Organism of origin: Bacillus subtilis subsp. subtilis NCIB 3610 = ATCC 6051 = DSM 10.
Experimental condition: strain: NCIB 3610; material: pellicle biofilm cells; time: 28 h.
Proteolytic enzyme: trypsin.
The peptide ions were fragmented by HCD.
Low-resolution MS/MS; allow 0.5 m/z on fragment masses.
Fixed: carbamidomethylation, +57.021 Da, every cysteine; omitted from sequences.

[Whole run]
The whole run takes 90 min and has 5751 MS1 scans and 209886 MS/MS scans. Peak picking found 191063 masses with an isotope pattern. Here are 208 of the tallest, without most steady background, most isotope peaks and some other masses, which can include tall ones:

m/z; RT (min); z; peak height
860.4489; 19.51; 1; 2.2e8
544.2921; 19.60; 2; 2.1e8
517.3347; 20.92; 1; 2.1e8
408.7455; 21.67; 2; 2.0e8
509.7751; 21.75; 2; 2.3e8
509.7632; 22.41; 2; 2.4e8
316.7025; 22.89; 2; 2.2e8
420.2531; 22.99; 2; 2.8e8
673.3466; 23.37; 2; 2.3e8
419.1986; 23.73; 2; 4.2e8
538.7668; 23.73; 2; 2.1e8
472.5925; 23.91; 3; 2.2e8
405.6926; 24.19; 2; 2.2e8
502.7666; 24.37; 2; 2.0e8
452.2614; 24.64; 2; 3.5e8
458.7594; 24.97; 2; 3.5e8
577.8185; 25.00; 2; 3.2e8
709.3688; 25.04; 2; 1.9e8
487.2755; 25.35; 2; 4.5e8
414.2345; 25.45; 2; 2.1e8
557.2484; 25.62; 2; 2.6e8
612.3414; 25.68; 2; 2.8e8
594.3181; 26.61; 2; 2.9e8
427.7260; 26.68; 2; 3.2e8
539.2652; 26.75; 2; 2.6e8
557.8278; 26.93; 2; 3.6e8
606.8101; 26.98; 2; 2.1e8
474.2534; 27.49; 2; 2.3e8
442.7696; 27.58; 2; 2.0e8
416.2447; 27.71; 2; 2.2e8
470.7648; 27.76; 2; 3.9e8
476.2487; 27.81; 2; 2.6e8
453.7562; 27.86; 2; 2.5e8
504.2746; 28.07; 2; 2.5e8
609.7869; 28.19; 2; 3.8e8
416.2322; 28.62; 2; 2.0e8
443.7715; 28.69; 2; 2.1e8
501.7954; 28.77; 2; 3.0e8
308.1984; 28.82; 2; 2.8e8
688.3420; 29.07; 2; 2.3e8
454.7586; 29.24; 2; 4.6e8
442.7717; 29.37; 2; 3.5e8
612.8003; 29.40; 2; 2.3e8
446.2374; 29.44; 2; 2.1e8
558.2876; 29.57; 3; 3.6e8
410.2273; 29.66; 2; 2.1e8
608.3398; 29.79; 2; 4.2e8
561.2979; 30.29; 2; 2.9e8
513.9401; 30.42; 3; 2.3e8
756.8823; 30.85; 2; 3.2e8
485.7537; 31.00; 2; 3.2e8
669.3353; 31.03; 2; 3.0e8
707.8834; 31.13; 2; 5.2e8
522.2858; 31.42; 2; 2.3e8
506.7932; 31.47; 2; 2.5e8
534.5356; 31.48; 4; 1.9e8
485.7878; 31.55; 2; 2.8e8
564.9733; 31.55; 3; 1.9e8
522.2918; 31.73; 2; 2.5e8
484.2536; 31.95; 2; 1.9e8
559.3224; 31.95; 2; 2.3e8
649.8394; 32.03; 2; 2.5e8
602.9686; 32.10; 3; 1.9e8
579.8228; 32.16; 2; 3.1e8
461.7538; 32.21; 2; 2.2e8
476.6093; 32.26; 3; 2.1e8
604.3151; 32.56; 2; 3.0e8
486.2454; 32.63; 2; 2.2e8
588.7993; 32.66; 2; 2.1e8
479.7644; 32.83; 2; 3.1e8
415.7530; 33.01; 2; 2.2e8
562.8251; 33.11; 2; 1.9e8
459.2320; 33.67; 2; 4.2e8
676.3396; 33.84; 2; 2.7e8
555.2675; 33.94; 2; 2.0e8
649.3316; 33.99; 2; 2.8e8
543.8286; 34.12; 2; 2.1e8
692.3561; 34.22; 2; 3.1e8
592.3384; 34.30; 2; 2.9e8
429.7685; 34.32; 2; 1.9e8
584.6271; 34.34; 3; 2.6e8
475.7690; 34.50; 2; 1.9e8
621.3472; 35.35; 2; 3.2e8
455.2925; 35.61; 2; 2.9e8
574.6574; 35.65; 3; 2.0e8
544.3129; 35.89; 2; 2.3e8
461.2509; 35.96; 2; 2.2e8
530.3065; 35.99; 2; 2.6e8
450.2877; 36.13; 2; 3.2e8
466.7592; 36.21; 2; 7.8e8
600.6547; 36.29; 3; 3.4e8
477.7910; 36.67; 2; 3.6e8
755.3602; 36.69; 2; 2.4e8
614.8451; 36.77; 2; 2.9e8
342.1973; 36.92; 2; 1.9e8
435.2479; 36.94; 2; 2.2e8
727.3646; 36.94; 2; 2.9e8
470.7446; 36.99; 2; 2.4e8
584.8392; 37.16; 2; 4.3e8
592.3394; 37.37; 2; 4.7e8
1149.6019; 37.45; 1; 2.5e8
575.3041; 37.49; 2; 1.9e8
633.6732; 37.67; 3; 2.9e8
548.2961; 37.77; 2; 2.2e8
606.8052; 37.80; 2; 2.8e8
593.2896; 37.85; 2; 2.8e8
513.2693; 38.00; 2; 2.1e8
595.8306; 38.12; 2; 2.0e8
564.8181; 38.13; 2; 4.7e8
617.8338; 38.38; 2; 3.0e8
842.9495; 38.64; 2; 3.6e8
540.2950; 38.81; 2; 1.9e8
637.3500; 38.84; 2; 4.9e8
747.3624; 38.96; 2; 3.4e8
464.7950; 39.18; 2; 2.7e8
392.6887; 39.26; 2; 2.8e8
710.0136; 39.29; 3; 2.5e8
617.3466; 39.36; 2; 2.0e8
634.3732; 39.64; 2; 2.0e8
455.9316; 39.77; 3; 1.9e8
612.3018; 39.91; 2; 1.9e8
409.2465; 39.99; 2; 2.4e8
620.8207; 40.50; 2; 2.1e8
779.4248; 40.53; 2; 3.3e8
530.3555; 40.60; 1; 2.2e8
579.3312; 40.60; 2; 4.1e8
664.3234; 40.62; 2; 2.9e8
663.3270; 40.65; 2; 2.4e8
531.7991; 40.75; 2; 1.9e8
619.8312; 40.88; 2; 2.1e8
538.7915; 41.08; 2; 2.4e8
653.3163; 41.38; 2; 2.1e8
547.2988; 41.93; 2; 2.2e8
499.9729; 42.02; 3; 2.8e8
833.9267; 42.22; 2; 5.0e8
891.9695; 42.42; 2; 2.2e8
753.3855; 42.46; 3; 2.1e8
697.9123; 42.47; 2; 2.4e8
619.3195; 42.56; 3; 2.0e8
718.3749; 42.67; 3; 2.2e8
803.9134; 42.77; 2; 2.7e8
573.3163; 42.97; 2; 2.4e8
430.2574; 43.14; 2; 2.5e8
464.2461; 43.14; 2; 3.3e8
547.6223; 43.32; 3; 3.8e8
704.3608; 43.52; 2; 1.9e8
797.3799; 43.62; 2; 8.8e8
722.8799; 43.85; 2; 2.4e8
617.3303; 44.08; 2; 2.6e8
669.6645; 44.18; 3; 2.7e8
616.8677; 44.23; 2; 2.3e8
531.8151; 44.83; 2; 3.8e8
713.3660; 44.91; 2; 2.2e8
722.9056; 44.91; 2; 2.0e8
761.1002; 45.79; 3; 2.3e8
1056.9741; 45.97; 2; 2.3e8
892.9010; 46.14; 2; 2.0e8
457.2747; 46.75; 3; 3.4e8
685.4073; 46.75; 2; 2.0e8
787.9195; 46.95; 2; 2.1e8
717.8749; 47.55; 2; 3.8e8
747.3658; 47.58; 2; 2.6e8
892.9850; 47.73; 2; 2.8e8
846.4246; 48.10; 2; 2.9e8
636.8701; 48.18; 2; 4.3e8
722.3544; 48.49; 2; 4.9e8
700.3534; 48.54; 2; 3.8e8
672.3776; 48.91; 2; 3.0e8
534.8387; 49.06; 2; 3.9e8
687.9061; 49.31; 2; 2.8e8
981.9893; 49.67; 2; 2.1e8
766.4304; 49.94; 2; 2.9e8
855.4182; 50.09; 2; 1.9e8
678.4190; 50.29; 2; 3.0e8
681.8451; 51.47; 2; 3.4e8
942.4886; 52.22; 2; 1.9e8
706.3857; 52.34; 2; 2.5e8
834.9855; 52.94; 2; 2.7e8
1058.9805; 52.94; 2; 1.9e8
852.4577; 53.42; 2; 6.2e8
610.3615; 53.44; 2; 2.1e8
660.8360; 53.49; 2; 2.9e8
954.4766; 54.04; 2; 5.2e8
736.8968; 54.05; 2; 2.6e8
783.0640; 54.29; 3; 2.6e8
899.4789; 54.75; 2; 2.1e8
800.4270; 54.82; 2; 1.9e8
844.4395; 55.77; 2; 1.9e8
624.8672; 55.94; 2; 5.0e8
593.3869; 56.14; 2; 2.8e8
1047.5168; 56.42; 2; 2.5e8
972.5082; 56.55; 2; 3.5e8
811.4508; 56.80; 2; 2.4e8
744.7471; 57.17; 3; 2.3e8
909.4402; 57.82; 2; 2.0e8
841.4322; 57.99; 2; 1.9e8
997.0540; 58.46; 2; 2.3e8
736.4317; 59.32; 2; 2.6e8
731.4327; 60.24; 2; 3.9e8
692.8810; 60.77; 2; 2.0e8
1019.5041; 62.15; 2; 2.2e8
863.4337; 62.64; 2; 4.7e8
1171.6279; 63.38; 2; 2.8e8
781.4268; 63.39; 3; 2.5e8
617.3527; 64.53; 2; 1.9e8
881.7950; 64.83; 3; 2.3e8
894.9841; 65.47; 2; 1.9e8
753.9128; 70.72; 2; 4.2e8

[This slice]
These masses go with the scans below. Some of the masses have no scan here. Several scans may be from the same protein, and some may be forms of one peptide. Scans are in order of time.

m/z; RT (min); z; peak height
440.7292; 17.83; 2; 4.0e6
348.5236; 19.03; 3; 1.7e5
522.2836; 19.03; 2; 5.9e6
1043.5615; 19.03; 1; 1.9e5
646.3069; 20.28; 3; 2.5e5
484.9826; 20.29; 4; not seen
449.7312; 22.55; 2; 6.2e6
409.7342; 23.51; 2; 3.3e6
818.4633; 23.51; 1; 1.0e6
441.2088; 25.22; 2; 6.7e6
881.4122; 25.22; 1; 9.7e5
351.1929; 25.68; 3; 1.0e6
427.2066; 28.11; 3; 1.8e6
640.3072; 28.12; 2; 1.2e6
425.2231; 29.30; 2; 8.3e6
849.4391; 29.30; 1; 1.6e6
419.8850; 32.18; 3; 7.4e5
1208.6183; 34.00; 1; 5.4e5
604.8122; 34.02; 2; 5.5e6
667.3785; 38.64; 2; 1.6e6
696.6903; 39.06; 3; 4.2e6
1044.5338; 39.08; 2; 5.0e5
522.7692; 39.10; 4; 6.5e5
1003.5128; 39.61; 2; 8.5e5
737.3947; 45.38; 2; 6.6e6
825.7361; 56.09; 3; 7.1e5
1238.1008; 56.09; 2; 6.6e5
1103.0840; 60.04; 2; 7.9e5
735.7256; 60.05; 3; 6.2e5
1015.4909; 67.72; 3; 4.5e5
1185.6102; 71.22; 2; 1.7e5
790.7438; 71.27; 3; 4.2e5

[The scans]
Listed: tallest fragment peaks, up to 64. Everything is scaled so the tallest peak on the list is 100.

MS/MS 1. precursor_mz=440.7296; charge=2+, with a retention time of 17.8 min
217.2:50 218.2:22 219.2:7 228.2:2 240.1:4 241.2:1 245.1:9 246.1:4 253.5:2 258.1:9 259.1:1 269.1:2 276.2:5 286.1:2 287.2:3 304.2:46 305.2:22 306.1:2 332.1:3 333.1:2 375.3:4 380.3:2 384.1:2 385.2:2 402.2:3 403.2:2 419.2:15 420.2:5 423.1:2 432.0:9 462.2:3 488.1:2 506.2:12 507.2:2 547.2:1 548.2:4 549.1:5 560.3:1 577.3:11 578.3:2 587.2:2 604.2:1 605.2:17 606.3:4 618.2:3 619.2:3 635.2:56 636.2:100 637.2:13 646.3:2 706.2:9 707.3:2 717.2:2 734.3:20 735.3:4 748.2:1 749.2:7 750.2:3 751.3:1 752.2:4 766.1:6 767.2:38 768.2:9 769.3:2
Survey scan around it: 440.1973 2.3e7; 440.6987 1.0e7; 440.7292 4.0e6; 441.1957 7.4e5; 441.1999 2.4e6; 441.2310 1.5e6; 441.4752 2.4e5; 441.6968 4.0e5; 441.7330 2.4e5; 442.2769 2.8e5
Assigned peaks: 375.3 = y3, 462.2 = y4, 577.3 = y5, 304.2 = b2, 419.2 = b3, 506.2 = b4, 605.2 = b5, 734.3 = b6, 258.1 = y2-H2O, 287.2 = b2-NH3, 402.2 = b3-NH3, 488.1 = b4-H2O, 706.2 = y6-H2O or a6, 432.0 = p-H2O++, 420.2 = b3 isotope, 507.2 = b4 isotope, 578.3 = y5 isotope, 606.3 = b5 isotope, 735.3 = b6 isotope
Putative IDs:
1) RFDSVEK (confidence 0.98)
From: Uncharacterized protein (zpaI, S5DTL1)

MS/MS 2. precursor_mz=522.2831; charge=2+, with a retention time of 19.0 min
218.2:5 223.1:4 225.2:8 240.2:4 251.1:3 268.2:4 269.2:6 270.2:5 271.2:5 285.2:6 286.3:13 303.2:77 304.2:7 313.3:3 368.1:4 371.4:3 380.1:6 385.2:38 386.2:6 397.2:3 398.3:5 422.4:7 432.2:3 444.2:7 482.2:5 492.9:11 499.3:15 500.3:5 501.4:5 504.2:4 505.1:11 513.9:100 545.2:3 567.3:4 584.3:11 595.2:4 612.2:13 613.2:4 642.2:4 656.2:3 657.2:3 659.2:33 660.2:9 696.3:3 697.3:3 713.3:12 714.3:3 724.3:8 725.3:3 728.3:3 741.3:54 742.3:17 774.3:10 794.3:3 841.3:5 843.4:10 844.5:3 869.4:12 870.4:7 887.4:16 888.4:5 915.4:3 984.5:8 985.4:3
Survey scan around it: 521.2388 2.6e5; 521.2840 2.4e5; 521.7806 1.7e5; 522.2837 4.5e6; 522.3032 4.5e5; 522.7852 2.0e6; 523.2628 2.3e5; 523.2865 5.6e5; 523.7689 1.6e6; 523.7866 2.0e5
Assigned peaks: 303.2 = y2, 432.2 = y3, 545.2 = y4, 659.2 = y5, 774.3 = y6, 887.4 = y7, 444.2 = y7++, 270.2 = b2, 385.2 = b3, 499.3 = b4, 612.2 = b5, 741.3 = b6, 869.4 = b7, 285.2 = y2-H2O, 642.2 = y5-NH3, 368.1 = b3-NH3, 482.2 = b4-NH3, 595.2 = b5-NH3, 724.3 = b6-NH3, 584.3 = a5, 713.3 = a6, 841.3 = a7, 386.2 = b3 isotope, 500.3 = b4 isotope, 613.2 = b5 isotope, 660.2 = y5 isotope, 725.3 = b6-NH3 isotope, 742.3 = b6 isotope, 888.4 = y7 isotope
Putative IDs:
1) RLDNIEQR (confidence 0.99)
From: Uncharacterized protein (zpaI, S5DTL1)

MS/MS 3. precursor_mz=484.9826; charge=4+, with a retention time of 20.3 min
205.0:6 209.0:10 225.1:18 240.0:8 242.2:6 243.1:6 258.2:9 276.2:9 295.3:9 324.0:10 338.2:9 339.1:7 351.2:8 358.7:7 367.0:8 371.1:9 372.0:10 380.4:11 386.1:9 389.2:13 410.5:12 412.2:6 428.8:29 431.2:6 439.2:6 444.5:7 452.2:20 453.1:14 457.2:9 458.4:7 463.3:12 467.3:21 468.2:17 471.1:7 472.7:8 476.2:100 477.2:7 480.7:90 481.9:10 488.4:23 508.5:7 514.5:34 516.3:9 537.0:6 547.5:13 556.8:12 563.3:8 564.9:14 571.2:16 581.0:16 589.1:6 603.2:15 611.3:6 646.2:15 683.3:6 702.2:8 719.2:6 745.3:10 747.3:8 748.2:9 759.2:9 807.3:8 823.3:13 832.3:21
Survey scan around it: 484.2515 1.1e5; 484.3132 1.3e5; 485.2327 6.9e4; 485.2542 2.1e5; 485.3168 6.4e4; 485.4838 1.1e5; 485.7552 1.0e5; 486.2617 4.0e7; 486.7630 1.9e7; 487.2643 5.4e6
Assigned peaks: 338.2 = y2, 452.2 = y3, 295.3 = y4++, 646.2 = y5, 380.4 = y6++, 488.4 = y8++, 556.8 = y9++, 702.2 = y11++, 514.5 = y12+++, 209.0 = b2-H2O, 516.3 = b5-H2O or b9-H2O++, 571.2 = y14+++ or y4-H2O, 480.7 = p-H2O++++
Putative IDs:
1) EPAVHYQHSEIGHNYR (confidence 0.99)
From: Putative pyridoxal phosphate-dependent aminotransferase EpsN (epsN, Q795J3)

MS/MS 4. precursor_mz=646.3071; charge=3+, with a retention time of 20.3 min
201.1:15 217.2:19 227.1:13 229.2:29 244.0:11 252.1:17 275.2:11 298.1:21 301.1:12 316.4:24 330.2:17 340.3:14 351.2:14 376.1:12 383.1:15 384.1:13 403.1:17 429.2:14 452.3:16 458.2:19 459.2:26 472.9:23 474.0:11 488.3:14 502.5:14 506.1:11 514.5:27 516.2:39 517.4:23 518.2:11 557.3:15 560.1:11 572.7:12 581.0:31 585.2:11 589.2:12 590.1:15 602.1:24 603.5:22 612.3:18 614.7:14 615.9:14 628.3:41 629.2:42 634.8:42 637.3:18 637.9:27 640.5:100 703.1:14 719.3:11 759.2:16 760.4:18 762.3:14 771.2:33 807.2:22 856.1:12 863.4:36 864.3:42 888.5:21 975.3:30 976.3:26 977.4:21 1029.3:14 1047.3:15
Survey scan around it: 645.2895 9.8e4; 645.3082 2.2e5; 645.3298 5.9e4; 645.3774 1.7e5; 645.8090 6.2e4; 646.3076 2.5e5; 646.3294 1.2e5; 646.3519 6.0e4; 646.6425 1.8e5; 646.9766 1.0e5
Assigned peaks: 452.3 = y3, 589.2 = y4, 759.2 = y6, 888.5 = y7, 975.3 = y8, 488.3 = y8++, 771.2 = y12++, 856.1 = y14++, 227.1 = b2, 298.1 = b3, 590.1 = b10++, 628.3 = y5-H2O, 629.2 = y5-NH3, 472.9 = b8-H2O++, 581.0 = b10-H2O++, 516.2 = b5-H2O or b9-H2O++, 640.5 = p-H2O+++
Putative IDs:
1) EPAVHYQHSEIGHNYR (confidence 0.99)
From: Putative pyridoxal phosphate-dependent aminotransferase EpsN (epsN, Q795J3)

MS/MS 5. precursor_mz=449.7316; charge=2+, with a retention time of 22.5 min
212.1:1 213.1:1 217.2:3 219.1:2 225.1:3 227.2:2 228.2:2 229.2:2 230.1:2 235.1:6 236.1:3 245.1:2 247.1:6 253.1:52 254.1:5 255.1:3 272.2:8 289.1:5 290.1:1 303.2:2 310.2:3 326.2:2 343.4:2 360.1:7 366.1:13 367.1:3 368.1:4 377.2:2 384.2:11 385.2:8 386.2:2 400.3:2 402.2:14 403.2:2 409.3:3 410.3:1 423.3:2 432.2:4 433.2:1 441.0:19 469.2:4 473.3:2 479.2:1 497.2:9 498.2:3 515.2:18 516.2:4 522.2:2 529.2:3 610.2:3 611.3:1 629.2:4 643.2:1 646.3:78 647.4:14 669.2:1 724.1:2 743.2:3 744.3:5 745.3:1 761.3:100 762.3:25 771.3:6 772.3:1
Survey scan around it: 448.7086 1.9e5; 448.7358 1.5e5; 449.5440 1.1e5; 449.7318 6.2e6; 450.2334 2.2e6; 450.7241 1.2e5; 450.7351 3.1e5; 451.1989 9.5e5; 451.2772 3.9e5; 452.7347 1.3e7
Assigned peaks: 289.1 = y2, 402.2 = y3, 515.2 = y4, 646.3 = y5, 761.3 = y6, 253.1 = b2, 497.2 = b4, 610.2 = b5, 272.2 = y2-NH3, 629.2 = y5-NH3, 743.2 = y6-H2O, 744.3 = y6-NH3, 235.1 = b2-H2O, 366.1 = b3-H2O, 225.1 = a2, 469.2 = a4, 384.2 = b3 or y3-H2O, 441.0 = p-H2O++, 403.2 = y3 isotope, 516.2 = y4 isotope, 611.3 = b5 isotope, 647.4 = y5 isotope, 745.3 = y6-NH3 isotope, 762.3 = y6 isotope
Putative IDs:
1) HDMILNR (confidence 0.99)
From: Uncharacterized protein (zpaI, S5DTL1)

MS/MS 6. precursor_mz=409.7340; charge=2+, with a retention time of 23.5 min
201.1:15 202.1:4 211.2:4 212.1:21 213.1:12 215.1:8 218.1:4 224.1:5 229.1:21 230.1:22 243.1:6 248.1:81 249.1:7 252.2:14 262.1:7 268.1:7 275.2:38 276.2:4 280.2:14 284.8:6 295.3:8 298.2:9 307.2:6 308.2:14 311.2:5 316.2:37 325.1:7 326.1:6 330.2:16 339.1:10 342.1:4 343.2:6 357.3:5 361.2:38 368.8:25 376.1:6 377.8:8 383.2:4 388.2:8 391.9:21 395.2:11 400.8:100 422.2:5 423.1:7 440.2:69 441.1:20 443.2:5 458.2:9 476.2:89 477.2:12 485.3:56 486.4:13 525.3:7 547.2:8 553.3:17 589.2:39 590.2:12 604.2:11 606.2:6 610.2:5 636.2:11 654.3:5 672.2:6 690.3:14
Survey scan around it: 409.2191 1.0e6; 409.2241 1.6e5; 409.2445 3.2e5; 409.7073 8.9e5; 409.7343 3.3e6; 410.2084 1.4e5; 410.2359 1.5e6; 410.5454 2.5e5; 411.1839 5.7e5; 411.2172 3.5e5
Assigned peaks: 248.1 = y2, 361.2 = y3, 476.2 = y4, 589.2 = y5, 690.3 = y6, 230.1 = b2, 458.2 = b4, 212.1 = b2-H2O, 325.1 = b3-H2O, 440.2 = b4-H2O, 553.3 = b5-H2O, 654.3 = b6-H2O, 400.8 = p-H2O++, 477.2 = y4 isotope, 590.2 = y5 isotope
Putative IDs:
1) QTIDITK (confidence 0.95)
From: Uncharacterized protein (zpaI, S5DTL1)

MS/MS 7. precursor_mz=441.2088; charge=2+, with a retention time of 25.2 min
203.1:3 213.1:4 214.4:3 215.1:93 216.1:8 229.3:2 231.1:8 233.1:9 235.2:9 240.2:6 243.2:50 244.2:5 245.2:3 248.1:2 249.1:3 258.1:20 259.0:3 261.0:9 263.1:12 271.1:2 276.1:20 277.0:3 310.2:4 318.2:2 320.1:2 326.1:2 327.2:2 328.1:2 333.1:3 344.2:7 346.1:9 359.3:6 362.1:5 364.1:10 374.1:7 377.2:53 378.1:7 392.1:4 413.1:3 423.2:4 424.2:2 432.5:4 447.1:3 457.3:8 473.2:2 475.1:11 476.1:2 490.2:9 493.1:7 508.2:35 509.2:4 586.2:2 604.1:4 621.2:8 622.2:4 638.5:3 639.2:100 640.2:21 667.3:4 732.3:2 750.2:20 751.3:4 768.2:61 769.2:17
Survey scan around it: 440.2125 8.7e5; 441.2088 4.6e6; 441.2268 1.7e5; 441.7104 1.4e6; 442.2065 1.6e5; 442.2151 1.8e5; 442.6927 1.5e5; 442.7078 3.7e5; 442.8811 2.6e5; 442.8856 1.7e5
Assigned peaks: 276.1 = y2, 377.2 = y3, 508.2 = y4, 639.2 = y5, 768.2 = y6, 243.2 = b2, 374.1 = b3, 258.1 = y2-H2O, 490.2 = y4-H2O, 621.2 = y5-H2O, 750.2 = y6-H2O, 215.1 = a2, 346.1 = a3, 378.1 = y3 isotope, 509.2 = y4 isotope, 640.2 = y5 isotope, 769.2 = y6 isotope
Putative IDs:
1) LEMMTEK (confidence 0.99)
From: Uncharacterized protein (zpaI, S5DTL1)

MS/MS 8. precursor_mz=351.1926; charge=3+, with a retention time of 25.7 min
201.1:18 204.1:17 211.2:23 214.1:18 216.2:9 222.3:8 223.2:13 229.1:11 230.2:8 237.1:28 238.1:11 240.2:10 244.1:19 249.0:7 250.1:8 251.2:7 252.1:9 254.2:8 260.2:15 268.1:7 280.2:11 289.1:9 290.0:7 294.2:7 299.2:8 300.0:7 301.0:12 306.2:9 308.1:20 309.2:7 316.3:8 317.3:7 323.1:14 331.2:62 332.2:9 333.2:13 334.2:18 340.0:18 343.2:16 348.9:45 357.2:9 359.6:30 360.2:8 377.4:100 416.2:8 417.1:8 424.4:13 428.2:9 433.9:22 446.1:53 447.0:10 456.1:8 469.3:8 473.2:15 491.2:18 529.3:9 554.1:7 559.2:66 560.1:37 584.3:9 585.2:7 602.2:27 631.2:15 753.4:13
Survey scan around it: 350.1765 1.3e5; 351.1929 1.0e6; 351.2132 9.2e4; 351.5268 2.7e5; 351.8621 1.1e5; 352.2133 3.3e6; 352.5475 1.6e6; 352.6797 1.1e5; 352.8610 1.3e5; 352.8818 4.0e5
Assigned peaks: 331.2 = y3, 446.1 = y4, 559.2 = y5, 280.2 = y5++, 348.9 = y6++, 753.4 = y7, 377.4 = y7++, 433.9 = y8++, 469.3 = y9++, 299.2 = b3, 447.0 = y4 isotope
Putative IDs:
1) NALGHLDGVR (confidence 0.50)
2) NALGHIDGVR (confidence 0.50)
From: Putative pyridoxal phosphate-dependent aminotransferase EpsN (epsN, Q795J3)

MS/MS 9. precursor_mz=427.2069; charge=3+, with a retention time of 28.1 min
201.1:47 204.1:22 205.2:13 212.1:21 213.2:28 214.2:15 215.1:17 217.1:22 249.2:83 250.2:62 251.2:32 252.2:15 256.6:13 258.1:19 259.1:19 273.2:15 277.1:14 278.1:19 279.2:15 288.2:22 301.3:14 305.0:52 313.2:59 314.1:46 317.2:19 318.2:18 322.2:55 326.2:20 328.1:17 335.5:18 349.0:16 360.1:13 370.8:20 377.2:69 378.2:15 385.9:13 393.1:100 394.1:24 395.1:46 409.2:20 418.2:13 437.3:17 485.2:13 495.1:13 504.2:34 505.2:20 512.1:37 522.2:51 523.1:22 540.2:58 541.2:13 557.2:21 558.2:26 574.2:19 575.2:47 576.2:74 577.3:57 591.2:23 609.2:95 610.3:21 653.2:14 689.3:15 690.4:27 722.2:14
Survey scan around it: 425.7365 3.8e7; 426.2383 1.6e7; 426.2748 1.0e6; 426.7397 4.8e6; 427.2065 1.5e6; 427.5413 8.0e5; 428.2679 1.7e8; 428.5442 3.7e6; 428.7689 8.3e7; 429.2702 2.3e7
Assigned peaks: 322.2 = y2, 393.1 = y3, 522.2 = y4, 609.2 = y5, 305.0 = y5++, 512.1 = y8++, 576.2 = y9++, 258.1 = b2, 395.1 = b3, 558.2 = b4, 653.2 = b5-H2O, 394.1 = y3 isotope, 523.1 = y4 isotope, 610.3 = y5 isotope
Putative IDs:
1) EQHYISEAFR (confidence 0.99)
From: Putative pyridoxal phosphate-dependent aminotransferase EpsN (epsN, Q795J3)

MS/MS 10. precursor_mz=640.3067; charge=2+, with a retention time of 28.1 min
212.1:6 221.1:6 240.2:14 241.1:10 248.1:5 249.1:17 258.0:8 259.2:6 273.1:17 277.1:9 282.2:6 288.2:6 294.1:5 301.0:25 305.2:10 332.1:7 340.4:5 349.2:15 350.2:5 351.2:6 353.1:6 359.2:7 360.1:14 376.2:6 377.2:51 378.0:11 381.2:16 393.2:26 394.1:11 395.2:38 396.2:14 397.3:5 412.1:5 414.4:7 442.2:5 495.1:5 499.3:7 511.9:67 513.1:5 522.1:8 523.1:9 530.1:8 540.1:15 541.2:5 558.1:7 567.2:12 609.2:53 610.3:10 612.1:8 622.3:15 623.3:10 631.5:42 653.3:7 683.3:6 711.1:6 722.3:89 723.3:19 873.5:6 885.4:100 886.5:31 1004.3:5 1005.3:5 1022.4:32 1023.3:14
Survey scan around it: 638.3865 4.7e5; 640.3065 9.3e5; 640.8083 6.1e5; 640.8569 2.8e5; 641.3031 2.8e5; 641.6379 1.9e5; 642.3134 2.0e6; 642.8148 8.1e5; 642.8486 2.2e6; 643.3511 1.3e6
Same neutral mass as scan 9, in a different charge state and at about the same time. Shared peaks include scan 9's b2, b3, b4, y3, y4, y5 and y8++.
Assigned peaks: 393.2 = y3, 522.1 = y4, 609.2 = y5, 722.3 = y6, 885.4 = y7, 1022.4 = y8, 511.9 = y8++, 258.0 = b2, 395.2 = b3, 558.1 = b4, 376.2 = y3-NH3, 1004.3 = y8-H2O, 240.2 = b2-H2O, 377.2 = b3-H2O, 540.1 = b4-H2O, 653.3 = b5-H2O, 530.1 = a4, 305.2 = y5++ or y2-NH3, 631.5 = p-H2O++, 396.2 = b3 isotope, 610.3 = y5 isotope, 723.3 = y6 isotope, 886.5 = y7 isotope, 1023.3 = y8 isotope
Putative IDs:
1) EQHYISEAFR (confidence 0.99)
From: Putative pyridoxal phosphate-dependent aminotransferase EpsN (epsN, Q795J3)

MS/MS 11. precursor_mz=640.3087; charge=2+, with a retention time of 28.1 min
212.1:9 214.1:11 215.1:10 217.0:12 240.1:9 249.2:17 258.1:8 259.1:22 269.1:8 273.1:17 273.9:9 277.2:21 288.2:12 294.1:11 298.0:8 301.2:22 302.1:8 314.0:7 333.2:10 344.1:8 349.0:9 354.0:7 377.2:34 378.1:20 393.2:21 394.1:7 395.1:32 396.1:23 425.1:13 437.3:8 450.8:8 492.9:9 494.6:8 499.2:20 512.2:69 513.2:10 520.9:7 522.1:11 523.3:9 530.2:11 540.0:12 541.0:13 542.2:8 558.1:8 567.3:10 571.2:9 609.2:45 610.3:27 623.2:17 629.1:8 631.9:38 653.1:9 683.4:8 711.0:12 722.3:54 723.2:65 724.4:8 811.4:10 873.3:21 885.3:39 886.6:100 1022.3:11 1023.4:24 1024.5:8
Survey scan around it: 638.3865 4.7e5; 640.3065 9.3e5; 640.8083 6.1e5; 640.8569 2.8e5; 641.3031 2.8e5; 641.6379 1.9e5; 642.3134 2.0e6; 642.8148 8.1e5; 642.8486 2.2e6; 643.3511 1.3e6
The same neutral mass as scan 9, at another charge and at about the same time. Recurring here: scan 9's b2, b3, b4, y3, y4, y5 and y8++.
Assigned peaks: 393.2 = y3, 522.1 = y4, 609.2 = y5, 722.3 = y6, 885.3 = y7, 512.2 = y8++, 258.1 = b2, 395.1 = b3, 558.1 = b4, 240.1 = b2-H2O, 377.2 = b3-H2O, 541.0 = b4-NH3, 530.2 = a4, 394.1 = y3 isotope
Putative IDs:
1) EQHYISEAFR (confidence 0.99)
From: Putative pyridoxal phosphate-dependent aminotransferase EpsN (epsN, Q795J3)

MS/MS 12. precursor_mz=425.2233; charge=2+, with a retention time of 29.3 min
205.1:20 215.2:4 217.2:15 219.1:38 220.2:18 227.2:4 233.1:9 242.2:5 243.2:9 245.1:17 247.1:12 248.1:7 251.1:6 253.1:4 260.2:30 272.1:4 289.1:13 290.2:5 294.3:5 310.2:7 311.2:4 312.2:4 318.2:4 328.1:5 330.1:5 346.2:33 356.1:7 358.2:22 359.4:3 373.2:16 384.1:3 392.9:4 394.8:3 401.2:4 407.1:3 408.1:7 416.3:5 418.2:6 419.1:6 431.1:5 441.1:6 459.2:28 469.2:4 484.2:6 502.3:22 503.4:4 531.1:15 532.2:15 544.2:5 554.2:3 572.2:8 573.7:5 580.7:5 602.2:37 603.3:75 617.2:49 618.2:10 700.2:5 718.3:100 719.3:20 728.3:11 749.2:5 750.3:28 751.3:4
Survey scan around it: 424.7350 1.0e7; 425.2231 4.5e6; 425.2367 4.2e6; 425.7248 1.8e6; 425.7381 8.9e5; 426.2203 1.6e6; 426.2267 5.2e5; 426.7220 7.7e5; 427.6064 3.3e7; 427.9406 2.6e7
Assigned peaks: 260.2 = y2, 373.2 = y3, 502.3 = y4, 617.2 = y5, 718.3 = y6, 233.1 = b2, 242.2 = y2-H2O, 484.2 = y4-H2O, 330.1 = b3-H2O, 459.2 = b4-H2O, 572.2 = b5-H2O, 205.1 = a2, 503.4 = y4 isotope, 618.2 = y5 isotope, 719.3 = y6 isotope
Putative IDs:
1) MTDELLK (confidence 0.98)
From: Uncharacterized protein (zpaI, S5DTL1)

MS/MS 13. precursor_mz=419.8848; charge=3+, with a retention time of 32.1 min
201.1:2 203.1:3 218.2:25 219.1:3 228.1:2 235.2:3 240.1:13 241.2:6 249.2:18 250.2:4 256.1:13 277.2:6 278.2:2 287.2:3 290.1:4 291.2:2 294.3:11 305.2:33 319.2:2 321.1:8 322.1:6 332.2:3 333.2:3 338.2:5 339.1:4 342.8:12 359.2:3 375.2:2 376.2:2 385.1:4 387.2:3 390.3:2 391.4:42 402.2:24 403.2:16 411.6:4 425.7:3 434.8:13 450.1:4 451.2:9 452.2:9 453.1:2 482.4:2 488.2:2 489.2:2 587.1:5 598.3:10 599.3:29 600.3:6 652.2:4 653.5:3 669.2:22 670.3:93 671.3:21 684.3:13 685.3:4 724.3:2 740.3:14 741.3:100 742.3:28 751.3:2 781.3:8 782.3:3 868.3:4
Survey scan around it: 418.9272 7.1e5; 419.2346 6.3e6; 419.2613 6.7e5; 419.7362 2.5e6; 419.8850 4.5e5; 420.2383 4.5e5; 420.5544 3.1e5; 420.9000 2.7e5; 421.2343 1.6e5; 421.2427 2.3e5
Assigned peaks: 319.2 = y3, 450.1 = y4, 587.1 = y5, 294.3 = y5++, 684.3 = y6, 342.8 = y6++, 781.3 = y7, 391.4 = y7++, 868.3 = y8, 434.8 = y8++, 277.2 = b2, 390.3 = b3, 249.2 = a2, 685.3 = y6 isotope, 782.3 = y7 isotope
Putative IDs:
1) IYLSPPHMSGR (confidence 0.99)
From: Putative pyridoxal phosphate-dependent aminotransferase EpsN (epsN, Q795J3)

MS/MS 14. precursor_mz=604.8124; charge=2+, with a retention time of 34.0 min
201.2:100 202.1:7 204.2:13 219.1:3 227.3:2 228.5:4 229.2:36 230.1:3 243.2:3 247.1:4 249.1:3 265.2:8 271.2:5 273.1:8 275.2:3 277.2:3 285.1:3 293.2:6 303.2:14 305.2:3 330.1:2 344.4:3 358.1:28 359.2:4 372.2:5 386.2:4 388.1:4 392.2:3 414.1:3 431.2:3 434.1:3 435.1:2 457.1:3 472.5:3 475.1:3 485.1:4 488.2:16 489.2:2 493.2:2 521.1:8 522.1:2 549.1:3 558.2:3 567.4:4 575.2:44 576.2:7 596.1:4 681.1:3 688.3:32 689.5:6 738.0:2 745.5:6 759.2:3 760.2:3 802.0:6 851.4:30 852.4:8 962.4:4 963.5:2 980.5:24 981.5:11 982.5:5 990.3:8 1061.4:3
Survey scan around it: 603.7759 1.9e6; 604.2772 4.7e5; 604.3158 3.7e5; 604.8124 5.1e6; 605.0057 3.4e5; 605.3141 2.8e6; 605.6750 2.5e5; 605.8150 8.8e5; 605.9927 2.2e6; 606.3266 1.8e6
Assigned peaks: 204.2 = y2, 303.2 = y3, 431.2 = y4, 488.2 = y5, 575.2 = y6, 688.3 = y7, 851.4 = y8, 980.5 = y9, 229.2 = b2, 358.1 = b3, 521.1 = b4, 962.4 = y9-H2O, 201.2 = a2, 330.1 = a3, 493.2 = a4, 359.2 = b3 isotope, 489.2 = y5 isotope, 522.1 = b4 isotope, 576.2 = y6 isotope, 689.5 = y7 isotope, 852.4 = y8 isotope, 981.5 = y9 isotope
Putative IDs:
1) DIEYLSGQVGK (confidence 0.99)
From: Uncharacterized protein (zpaI, S5DTL1)

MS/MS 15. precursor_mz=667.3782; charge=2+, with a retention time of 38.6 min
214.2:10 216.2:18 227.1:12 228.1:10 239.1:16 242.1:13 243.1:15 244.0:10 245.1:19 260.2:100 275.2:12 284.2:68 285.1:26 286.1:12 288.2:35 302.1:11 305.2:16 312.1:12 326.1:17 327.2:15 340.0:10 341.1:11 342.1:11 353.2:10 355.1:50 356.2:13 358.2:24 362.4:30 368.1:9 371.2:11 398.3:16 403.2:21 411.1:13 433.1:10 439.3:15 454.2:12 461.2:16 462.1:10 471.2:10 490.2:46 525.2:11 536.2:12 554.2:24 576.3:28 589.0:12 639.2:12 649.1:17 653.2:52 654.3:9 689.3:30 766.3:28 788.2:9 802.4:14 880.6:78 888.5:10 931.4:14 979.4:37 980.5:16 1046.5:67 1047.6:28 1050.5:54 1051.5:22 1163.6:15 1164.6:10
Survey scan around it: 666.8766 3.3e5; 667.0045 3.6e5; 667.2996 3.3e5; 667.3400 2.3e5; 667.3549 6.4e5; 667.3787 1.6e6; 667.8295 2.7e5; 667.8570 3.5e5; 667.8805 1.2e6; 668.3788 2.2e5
Assigned peaks: 305.2 = y3, 433.1 = y4, 490.2 = y5, 653.2 = y6, 766.3 = y7, 880.6 = y8, 979.4 = y9, 1050.5 = y10, 1163.6 = y11, 284.2 = b3, 355.1 = b4, 454.2 = b5, 356.2 = b4 isotope, 654.3 = y6 isotope, 980.5 = y9 isotope, 1051.5 = y10 isotope, 1164.6 = y11 isotope
Putative IDs:
1) AVIAVNLYGQSAK (confidence 0.99)
From: Putative pyridoxal phosphate-dependent aminotransferase EpsN (epsN, Q795J3)

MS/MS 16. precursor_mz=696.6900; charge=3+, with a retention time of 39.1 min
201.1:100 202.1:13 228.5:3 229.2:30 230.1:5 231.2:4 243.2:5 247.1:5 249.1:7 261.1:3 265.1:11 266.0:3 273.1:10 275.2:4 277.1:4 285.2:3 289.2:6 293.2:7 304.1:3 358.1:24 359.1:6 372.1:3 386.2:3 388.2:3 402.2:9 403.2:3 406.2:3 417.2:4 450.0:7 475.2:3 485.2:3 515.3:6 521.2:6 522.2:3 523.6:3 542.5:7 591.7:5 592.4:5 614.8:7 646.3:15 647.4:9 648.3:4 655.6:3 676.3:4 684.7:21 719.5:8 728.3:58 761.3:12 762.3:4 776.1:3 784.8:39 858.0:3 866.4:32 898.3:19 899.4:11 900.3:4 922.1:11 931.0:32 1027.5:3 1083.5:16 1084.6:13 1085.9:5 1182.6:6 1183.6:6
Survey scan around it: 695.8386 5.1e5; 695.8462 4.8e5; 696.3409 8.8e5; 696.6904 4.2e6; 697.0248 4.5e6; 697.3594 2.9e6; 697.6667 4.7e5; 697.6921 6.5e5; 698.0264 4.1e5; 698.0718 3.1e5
Compared with scan 14, this peptide measures about 879.44 Da heavier. The peaks in common include that scan's b2, b3 and b4. Shifted by that mass: scan 14's y2 to 1083.5 (y9 here), y3 to 1182.6 (y10 here).
Assigned peaks: 289.2 = y2, 402.2 = y3, 515.3 = y4, 646.3 = y5, 761.3 = y6, 898.3 = y7, 1083.5 = y9, 1182.6 = y10, 591.7 = y10++, 684.7 = y12++, 728.3 = y13++, 784.8 = y14++, 866.4 = y15++, 229.2 = b2, 358.1 = b3, 521.2 = b4, 201.1 = a2, 359.1 = b3 isotope, 403.2 = y3 isotope, 522.2 = b4 isotope, 762.3 = y6 isotope, 899.4 = y7 isotope, 1084.6 = y9 isotope
Putative IDs:
1) DIEYLSGQVGKHDMILNR (confidence 0.99)
From: Uncharacterized protein (zpaI, S5DTL1)

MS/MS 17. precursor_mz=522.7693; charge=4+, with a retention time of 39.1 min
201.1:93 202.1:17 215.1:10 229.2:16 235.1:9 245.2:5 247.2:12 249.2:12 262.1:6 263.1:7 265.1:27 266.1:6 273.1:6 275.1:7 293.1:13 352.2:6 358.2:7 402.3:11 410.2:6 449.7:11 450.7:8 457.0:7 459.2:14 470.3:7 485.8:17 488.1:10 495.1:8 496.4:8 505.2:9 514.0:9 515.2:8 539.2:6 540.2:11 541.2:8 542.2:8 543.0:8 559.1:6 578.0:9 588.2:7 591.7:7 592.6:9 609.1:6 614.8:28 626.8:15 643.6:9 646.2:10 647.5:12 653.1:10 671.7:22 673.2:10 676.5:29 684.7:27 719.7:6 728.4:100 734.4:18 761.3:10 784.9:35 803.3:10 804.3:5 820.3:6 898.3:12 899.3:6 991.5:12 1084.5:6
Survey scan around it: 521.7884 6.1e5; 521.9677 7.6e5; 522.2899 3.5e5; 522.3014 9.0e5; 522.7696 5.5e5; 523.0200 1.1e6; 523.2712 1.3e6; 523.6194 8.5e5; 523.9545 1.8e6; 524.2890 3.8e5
The same neutral mass as scan 16, in a different charge state and at about the same time. Recurring here: scan 16's y4, y5, y6, y7, y10++, y12++, y13++ and y14++.
Assigned peaks: 402.3 = y3, 515.2 = y4, 646.2 = y5, 761.3 = y6, 898.3 = y7, 514.0 = y8++, 542.2 = y9++, 591.7 = y10++, 684.7 = y12++, 728.4 = y13++, 485.8 = y13+++, 784.9 = y14++, 578.0 = y15+++, 229.2 = b2, 358.2 = b3, 201.1 = a2, 899.3 = y7 isotope
Putative IDs:
1) DIEYLSGQVGKHDMILNR (confidence 0.99)
From: Uncharacterized protein (zpaI, S5DTL1)

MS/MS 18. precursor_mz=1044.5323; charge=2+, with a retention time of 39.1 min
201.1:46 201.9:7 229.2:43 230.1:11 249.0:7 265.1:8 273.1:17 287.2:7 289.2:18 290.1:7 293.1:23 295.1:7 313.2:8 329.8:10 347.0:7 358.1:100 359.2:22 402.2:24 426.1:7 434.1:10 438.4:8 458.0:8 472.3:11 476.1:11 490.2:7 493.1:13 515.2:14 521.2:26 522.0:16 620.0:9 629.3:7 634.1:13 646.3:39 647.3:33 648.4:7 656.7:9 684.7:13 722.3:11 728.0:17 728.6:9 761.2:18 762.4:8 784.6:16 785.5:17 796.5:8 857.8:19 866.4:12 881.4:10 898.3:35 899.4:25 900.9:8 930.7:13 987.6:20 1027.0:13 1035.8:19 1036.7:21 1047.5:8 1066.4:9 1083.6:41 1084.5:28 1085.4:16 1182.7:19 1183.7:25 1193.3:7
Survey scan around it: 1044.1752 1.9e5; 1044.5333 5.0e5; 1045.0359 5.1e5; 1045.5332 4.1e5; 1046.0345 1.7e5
Same neutral mass as scan 16, at another charge and at about the same time. Recurring here: that scan's y3, y4, y5, y7, y9, y10, y13++ and y14++.
Assigned peaks: 289.2 = y2, 402.2 = y3, 515.2 = y4, 646.3 = y5, 898.3 = y7, 1083.6 = y9, 1182.7 = y10, 728.0 = y13++, 784.6 = y14++, 930.7 = y16++, 229.2 = b2, 358.1 = b3, 521.2 = b4, 629.3 = y5-NH3, 881.4 = y7-NH3, 201.1 = a2, 1035.8 = p-H2O++, 359.2 = b3 isotope, 899.4 = y7 isotope, 1084.5 = y9 isotope
Putative IDs:
1) DIEYLSGQVGKHDMILNR (confidence 0.99)
From: Uncharacterized protein (zpaI, S5DTL1)

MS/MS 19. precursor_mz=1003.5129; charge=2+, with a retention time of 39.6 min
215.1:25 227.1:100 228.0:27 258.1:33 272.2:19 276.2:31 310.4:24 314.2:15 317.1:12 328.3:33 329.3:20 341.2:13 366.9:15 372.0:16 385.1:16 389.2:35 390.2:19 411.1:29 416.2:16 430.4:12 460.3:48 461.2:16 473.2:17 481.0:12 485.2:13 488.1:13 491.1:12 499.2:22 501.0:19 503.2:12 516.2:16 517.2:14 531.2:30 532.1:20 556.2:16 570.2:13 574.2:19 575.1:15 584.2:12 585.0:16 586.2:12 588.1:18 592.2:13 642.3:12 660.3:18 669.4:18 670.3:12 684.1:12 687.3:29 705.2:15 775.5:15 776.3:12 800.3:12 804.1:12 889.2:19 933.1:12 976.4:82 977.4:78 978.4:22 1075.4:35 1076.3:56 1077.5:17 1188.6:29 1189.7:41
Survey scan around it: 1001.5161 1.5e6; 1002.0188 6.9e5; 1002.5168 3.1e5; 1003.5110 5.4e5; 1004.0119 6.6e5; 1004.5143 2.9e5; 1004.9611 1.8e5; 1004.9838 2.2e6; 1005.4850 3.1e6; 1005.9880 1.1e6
Assigned peaks: 276.2 = y2, 389.2 = y3, 460.3 = y4, 531.2 = y5, 976.4 = y9, 1075.4 = y10, 1188.6 = y11, 227.1 = b2, 328.3 = b3, 516.2 = b5, 687.3 = b8, 258.1 = y2-H2O, 642.3 = y6-H2O, 669.4 = b8-H2O, 800.3 = b9-H2O, 660.3 = y6 or y12++, 461.2 = y4 isotope
Putative IDs:
1) IITTSGGGMLVSNDEAAIEK (confidence 0.99)
From: Putative pyridoxal phosphate-dependent aminotransferase EpsN (epsN, Q795J3)

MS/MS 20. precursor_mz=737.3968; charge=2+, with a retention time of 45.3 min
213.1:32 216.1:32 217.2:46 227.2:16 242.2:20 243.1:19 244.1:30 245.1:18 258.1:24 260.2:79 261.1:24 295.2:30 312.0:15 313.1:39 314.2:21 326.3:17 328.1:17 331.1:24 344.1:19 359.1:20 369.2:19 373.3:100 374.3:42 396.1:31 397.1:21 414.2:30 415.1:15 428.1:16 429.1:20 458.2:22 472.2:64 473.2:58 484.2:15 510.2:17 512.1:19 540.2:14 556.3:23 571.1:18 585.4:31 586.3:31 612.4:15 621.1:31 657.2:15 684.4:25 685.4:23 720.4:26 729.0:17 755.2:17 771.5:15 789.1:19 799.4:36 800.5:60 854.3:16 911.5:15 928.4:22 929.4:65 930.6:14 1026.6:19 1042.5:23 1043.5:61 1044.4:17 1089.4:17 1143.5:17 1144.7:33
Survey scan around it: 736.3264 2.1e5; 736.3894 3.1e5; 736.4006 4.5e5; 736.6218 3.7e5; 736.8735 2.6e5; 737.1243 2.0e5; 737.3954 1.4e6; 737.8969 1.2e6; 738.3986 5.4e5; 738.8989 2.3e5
Assigned peaks: 260.2 = y2, 373.3 = y3, 472.2 = y4, 585.4 = y5, 684.4 = y6, 799.4 = y7, 928.4 = y8, 1042.5 = y9, 1143.5 = y10, 217.2 = b2, 331.1 = b3, 242.2 = y2-H2O, 911.5 = y8-NH3, 313.1 = b3-H2O, 414.2 = b4-H2O, 657.2 = b6-H2O
Putative IDs:
1) ESNTNEDVIVLLK (confidence 0.99)
From: Uncharacterized protein (zpaI, S5DTL1)

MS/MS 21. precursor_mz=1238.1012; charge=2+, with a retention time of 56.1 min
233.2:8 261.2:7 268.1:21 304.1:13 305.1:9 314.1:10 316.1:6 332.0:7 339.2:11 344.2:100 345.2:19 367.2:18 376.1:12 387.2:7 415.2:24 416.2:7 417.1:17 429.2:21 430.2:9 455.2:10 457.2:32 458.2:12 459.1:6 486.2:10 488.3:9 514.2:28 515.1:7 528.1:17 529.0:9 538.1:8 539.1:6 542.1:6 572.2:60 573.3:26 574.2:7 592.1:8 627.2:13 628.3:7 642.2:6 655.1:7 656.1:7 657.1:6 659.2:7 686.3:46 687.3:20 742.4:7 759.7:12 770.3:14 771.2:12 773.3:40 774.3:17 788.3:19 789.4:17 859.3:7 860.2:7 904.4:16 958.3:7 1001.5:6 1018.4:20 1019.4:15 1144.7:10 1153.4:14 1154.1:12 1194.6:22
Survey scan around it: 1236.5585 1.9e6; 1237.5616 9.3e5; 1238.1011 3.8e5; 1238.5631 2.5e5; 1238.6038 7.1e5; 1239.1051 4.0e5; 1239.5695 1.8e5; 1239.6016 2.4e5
Assigned peaks: 304.1 = y2, 417.1 = y3, 488.3 = y4, 686.3 = y6, 773.3 = y7, 904.4 = y8, 1018.4 = y9, 268.1 = b3, 367.2 = b4, 514.2 = b5, 627.2 = b6, 742.4 = b7, 958.3 = b9, 572.2 = y5-NH3, 1001.5 = y9-NH3, 339.2 = a4, 486.2 = a5, 515.1 = b5 isotope, 573.3 = y5-NH3 isotope, 628.3 = b6 isotope, 687.3 = y6 isotope, 774.3 = y7 isotope, 1019.4 = y9 isotope
Putative IDs:
1) AVPVFIDSEPDTWNMSPTALER (confidence 0.99)
From: Putative pyridoxal phosphate-dependent aminotransferase EpsN (epsN, Q795J3)

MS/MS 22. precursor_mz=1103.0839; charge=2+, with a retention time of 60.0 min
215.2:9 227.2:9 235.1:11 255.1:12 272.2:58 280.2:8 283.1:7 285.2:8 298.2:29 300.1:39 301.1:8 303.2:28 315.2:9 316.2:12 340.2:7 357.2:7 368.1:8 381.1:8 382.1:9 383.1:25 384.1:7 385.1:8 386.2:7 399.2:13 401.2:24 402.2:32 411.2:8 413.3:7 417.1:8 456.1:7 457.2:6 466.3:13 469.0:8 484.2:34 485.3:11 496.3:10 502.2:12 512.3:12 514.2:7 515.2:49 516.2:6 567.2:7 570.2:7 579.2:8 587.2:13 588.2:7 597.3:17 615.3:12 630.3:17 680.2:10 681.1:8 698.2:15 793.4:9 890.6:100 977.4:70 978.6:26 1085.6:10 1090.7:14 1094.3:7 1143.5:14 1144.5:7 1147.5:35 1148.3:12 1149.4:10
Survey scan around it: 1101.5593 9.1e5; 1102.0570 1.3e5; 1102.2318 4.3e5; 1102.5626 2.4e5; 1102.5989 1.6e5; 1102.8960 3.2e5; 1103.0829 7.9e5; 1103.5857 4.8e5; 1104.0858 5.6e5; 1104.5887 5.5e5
Assigned peaks: 303.2 = y2, 402.2 = y3, 515.2 = y4, 630.3 = y5, 793.4 = y6, 890.6 = y7, 977.4 = y8, 1147.5 = y10, 300.1 = b2, 401.2 = b3, 502.2 = b4, 615.3 = b5, 285.2 = y2-H2O, 385.1 = y3-NH3, 283.1 = b2-NH3, 383.1 = b3-H2O, 484.2 = b4-H2O, 597.3 = b5-H2O, 698.2 = b6-H2O, 272.2 = a2, 587.2 = a5, 485.3 = b4-H2O isotope, 516.2 = y4 isotope, 978.6 = y8 isotope, 1148.3 = y10 isotope
Putative IDs:
1) WLTTLTLDNGLSPYDIVQR (confidence 0.99)
From: Putative pyridoxal phosphate-dependent aminotransferase EpsN (epsN, Q795J3)

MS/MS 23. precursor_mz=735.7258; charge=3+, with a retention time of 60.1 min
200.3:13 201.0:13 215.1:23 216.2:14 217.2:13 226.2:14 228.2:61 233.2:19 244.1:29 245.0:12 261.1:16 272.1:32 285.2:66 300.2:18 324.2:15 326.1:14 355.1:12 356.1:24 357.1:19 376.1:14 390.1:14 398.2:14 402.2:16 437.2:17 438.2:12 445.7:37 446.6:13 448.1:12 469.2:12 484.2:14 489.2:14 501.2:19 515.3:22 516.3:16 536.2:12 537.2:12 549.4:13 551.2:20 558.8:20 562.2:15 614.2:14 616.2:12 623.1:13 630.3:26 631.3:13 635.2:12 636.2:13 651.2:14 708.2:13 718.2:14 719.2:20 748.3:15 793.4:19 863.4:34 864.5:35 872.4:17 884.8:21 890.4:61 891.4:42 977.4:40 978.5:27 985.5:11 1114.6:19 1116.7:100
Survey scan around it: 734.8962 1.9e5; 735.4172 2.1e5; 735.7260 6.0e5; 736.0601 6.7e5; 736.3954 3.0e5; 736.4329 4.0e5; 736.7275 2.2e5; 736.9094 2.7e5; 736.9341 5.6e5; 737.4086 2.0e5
Same neutral mass as scan 22, in a different charge state and at about the same time. The peaks in common include scan 22's b2, y3, y4, y5, y6, y7 and y8.
Assigned peaks: 402.2 = y3, 515.3 = y4, 630.3 = y5, 793.4 = y6, 890.4 = y7, 445.7 = y7++, 977.4 = y8, 489.2 = y8++, 300.2 = b2, 285.2 = y2-H2O, 872.4 = y7-H2O, 484.2 = b4-H2O, 272.1 = a2, 891.4 = y7 isotope, 978.5 = y8 isotope
Putative IDs:
1) WLTTLTLDNGLSPYDIVQR (confidence 0.90)
From: Putative pyridoxal phosphate-dependent aminotransferase EpsN (epsN, Q795J3)

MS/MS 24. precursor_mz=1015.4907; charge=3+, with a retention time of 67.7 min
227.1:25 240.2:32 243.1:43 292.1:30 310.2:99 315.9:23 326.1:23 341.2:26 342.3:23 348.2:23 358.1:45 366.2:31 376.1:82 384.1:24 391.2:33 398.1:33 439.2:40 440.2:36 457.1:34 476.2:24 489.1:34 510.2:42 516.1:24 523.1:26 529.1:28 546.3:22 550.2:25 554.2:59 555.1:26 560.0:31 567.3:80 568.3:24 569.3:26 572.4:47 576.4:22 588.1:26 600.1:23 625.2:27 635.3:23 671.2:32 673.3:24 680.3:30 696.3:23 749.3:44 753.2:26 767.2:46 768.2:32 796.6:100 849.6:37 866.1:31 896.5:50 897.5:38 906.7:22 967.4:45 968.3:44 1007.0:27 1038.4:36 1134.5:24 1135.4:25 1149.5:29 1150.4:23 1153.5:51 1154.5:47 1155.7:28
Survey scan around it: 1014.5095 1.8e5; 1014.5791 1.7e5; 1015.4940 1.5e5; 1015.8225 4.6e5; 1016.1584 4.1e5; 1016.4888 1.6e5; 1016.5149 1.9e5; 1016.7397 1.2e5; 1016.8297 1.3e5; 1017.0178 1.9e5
Assigned peaks: 310.2 = y2, 510.2 = y4, 567.3 = y5, 680.3 = y6, 767.2 = y7, 384.1 = y7++, 896.5 = y8, 967.4 = y9, 1038.4 = y10, 1153.5 = y11, 796.6 = y15++, 376.1 = b3, 489.1 = b4, 588.1 = b5, 1134.5 = b10, 292.1 = y2-H2O, 391.2 = y3-H2O, 550.2 = y5-NH3, 348.2 = a3, 568.3 = y5 isotope, 1154.5 = y11 isotope
Putative IDs:
1) MDEIVSLCDAYGVPVIEDAAESLGTVYK (confidence 0.99)
From: Putative pyridoxal phosphate-dependent aminotransferase EpsN (epsN, Q795J3)

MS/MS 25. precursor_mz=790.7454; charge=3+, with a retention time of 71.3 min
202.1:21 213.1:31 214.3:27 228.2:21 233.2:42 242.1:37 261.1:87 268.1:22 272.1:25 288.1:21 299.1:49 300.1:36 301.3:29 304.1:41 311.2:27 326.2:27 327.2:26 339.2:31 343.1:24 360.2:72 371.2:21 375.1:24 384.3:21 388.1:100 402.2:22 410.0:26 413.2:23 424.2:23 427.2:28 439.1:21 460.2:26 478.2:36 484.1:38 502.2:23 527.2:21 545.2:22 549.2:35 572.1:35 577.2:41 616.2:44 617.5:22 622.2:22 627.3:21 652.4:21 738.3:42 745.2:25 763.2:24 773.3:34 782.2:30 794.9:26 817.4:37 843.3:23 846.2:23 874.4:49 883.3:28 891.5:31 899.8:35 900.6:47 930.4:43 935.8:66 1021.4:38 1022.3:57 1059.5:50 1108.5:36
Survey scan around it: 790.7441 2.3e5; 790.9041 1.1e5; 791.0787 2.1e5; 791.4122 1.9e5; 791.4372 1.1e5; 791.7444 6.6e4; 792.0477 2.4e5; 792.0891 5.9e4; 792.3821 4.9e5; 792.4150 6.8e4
Assigned peaks: 304.1 = y2, 375.1 = y3, 616.2 = y5, 745.2 = y6, 874.4 = y7, 1021.4 = y8, 1108.5 = y9, 794.9 = y14++, 899.8 = y16++, 935.8 = y17++, 202.1 = b2, 388.1 = b3, 572.1 = b5, 782.2 = b7, 652.4 = y11-H2O++
Putative IDs:
1) SNWIAPLGPLVNSFEEQLAER (confidence 0.99)
From: Putative pyridoxal phosphate-dependent aminotransferase EpsN (epsN, Q795J3)

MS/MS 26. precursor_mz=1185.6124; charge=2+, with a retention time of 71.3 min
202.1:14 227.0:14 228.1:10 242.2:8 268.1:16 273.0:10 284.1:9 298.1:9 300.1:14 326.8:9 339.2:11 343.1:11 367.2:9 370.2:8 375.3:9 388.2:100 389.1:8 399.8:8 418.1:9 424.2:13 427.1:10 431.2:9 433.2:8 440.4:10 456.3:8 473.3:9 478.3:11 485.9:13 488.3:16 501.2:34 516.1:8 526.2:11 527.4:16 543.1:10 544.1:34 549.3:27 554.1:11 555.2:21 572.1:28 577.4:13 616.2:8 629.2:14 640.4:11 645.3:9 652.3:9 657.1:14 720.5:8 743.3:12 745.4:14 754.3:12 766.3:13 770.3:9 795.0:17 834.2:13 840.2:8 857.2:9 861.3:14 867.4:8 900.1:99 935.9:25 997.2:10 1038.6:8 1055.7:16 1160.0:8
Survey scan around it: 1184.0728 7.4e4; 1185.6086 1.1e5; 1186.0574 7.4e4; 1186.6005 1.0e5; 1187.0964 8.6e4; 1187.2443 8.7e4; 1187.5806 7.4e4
Same neutral mass as scan 25, at another charge and at about the same time. The peaks in common include scan 25's b2, b3, b5, y3, y5, y6, y14++ and y16++.
Assigned peaks: 375.3 = y3, 488.3 = y4, 616.2 = y5, 745.4 = y6, 795.0 = y14++, 900.1 = y16++, 202.1 = b2, 388.2 = b3, 501.2 = b4, 572.1 = b5, 370.2 = b3-H2O, 555.2 = b5-NH3, 652.3 = b6-NH3, 473.3 = a4, 754.3 = a7, 389.1 = b3 isotope
Putative IDs:
1) SNWIAPLGPLVNSFEEQLAER (confidence 0.99)
From: Putative pyridoxal phosphate-dependent aminotransferase EpsN (epsN, Q795J3)

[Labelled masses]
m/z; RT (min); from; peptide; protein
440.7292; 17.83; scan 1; RFDSVEK; zpaI
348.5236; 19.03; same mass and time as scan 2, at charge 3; RLDNIEQR; zpaI
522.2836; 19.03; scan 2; RLDNIEQR; zpaI
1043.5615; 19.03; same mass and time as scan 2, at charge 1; RLDNIEQR; zpaI
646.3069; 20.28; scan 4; EPAVHYQHSEIGHNYR; epsN
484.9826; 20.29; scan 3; EPAVHYQHSEIGHNYR; epsN
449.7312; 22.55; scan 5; HDMILNR; zpaI
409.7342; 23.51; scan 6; QTIDITK; zpaI
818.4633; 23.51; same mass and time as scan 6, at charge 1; QTIDITK; zpaI
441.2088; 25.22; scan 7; LEMMTEK; zpaI
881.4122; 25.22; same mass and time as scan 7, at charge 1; LEMMTEK; zpaI
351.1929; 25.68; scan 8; NALGHLDGVR (I or L uncertain); epsN
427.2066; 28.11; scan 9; EQHYISEAFR; epsN
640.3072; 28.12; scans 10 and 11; EQHYISEAFR; epsN
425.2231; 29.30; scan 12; MTDELLK; zpaI
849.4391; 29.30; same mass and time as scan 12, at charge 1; MTDELLK; zpaI
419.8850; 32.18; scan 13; IYLSPPHMSGR; epsN
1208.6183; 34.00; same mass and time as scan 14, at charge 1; DIEYLSGQVGK; zpaI
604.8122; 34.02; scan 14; DIEYLSGQVGK; zpaI
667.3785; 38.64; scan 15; AVIAVNLYGQSAK; epsN
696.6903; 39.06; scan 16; DIEYLSGQVGKHDMILNR; zpaI
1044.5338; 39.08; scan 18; DIEYLSGQVGKHDMILNR; zpaI
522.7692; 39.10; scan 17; DIEYLSGQVGKHDMILNR; zpaI
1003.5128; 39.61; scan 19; IITTSGGGMLVSNDEAAIEK; epsN
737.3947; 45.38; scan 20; ESNTNEDVIVLLK; zpaI
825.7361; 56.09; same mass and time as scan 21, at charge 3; AVPVFIDSEPDTWNMSPTALER; epsN
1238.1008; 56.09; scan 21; AVPVFIDSEPDTWNMSPTALER; epsN
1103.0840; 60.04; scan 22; WLTTLTLDNGLSPYDIVQR; epsN
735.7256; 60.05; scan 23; WLTTLTLDNGLSPYDIVQR; epsN
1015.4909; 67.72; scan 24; MDEIVSLCDAYGVPVIEDAAESLGTVYK; epsN
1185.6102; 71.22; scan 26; SNWIAPLGPLVNSFEEQLAER; epsN
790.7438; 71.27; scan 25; SNWIAPLGPLVNSFEEQLAER; epsN

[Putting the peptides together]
- Scans 1, 2, 5, 6, 7, 12, 14, 16, 17, 18 and 20: 9 peptides of Uncharacterized protein (zpaI, S5DTL1). These scans cover residues 1-7, 26-60 and 65-89 of its 92 residues.
- Scans 3, 4, 8, 9, 10, 11, 13, 15, 19, 21, 22, 23, 24, 25 and 26: 10 peptides of Putative pyridoxal phosphate-dependent aminotransferase EpsN (epsN, Q795J3). These scans cover residues 5-46, 96-117, 131-171, 191-210, 220-235, 267-276 and 289-307 of its 388 residues.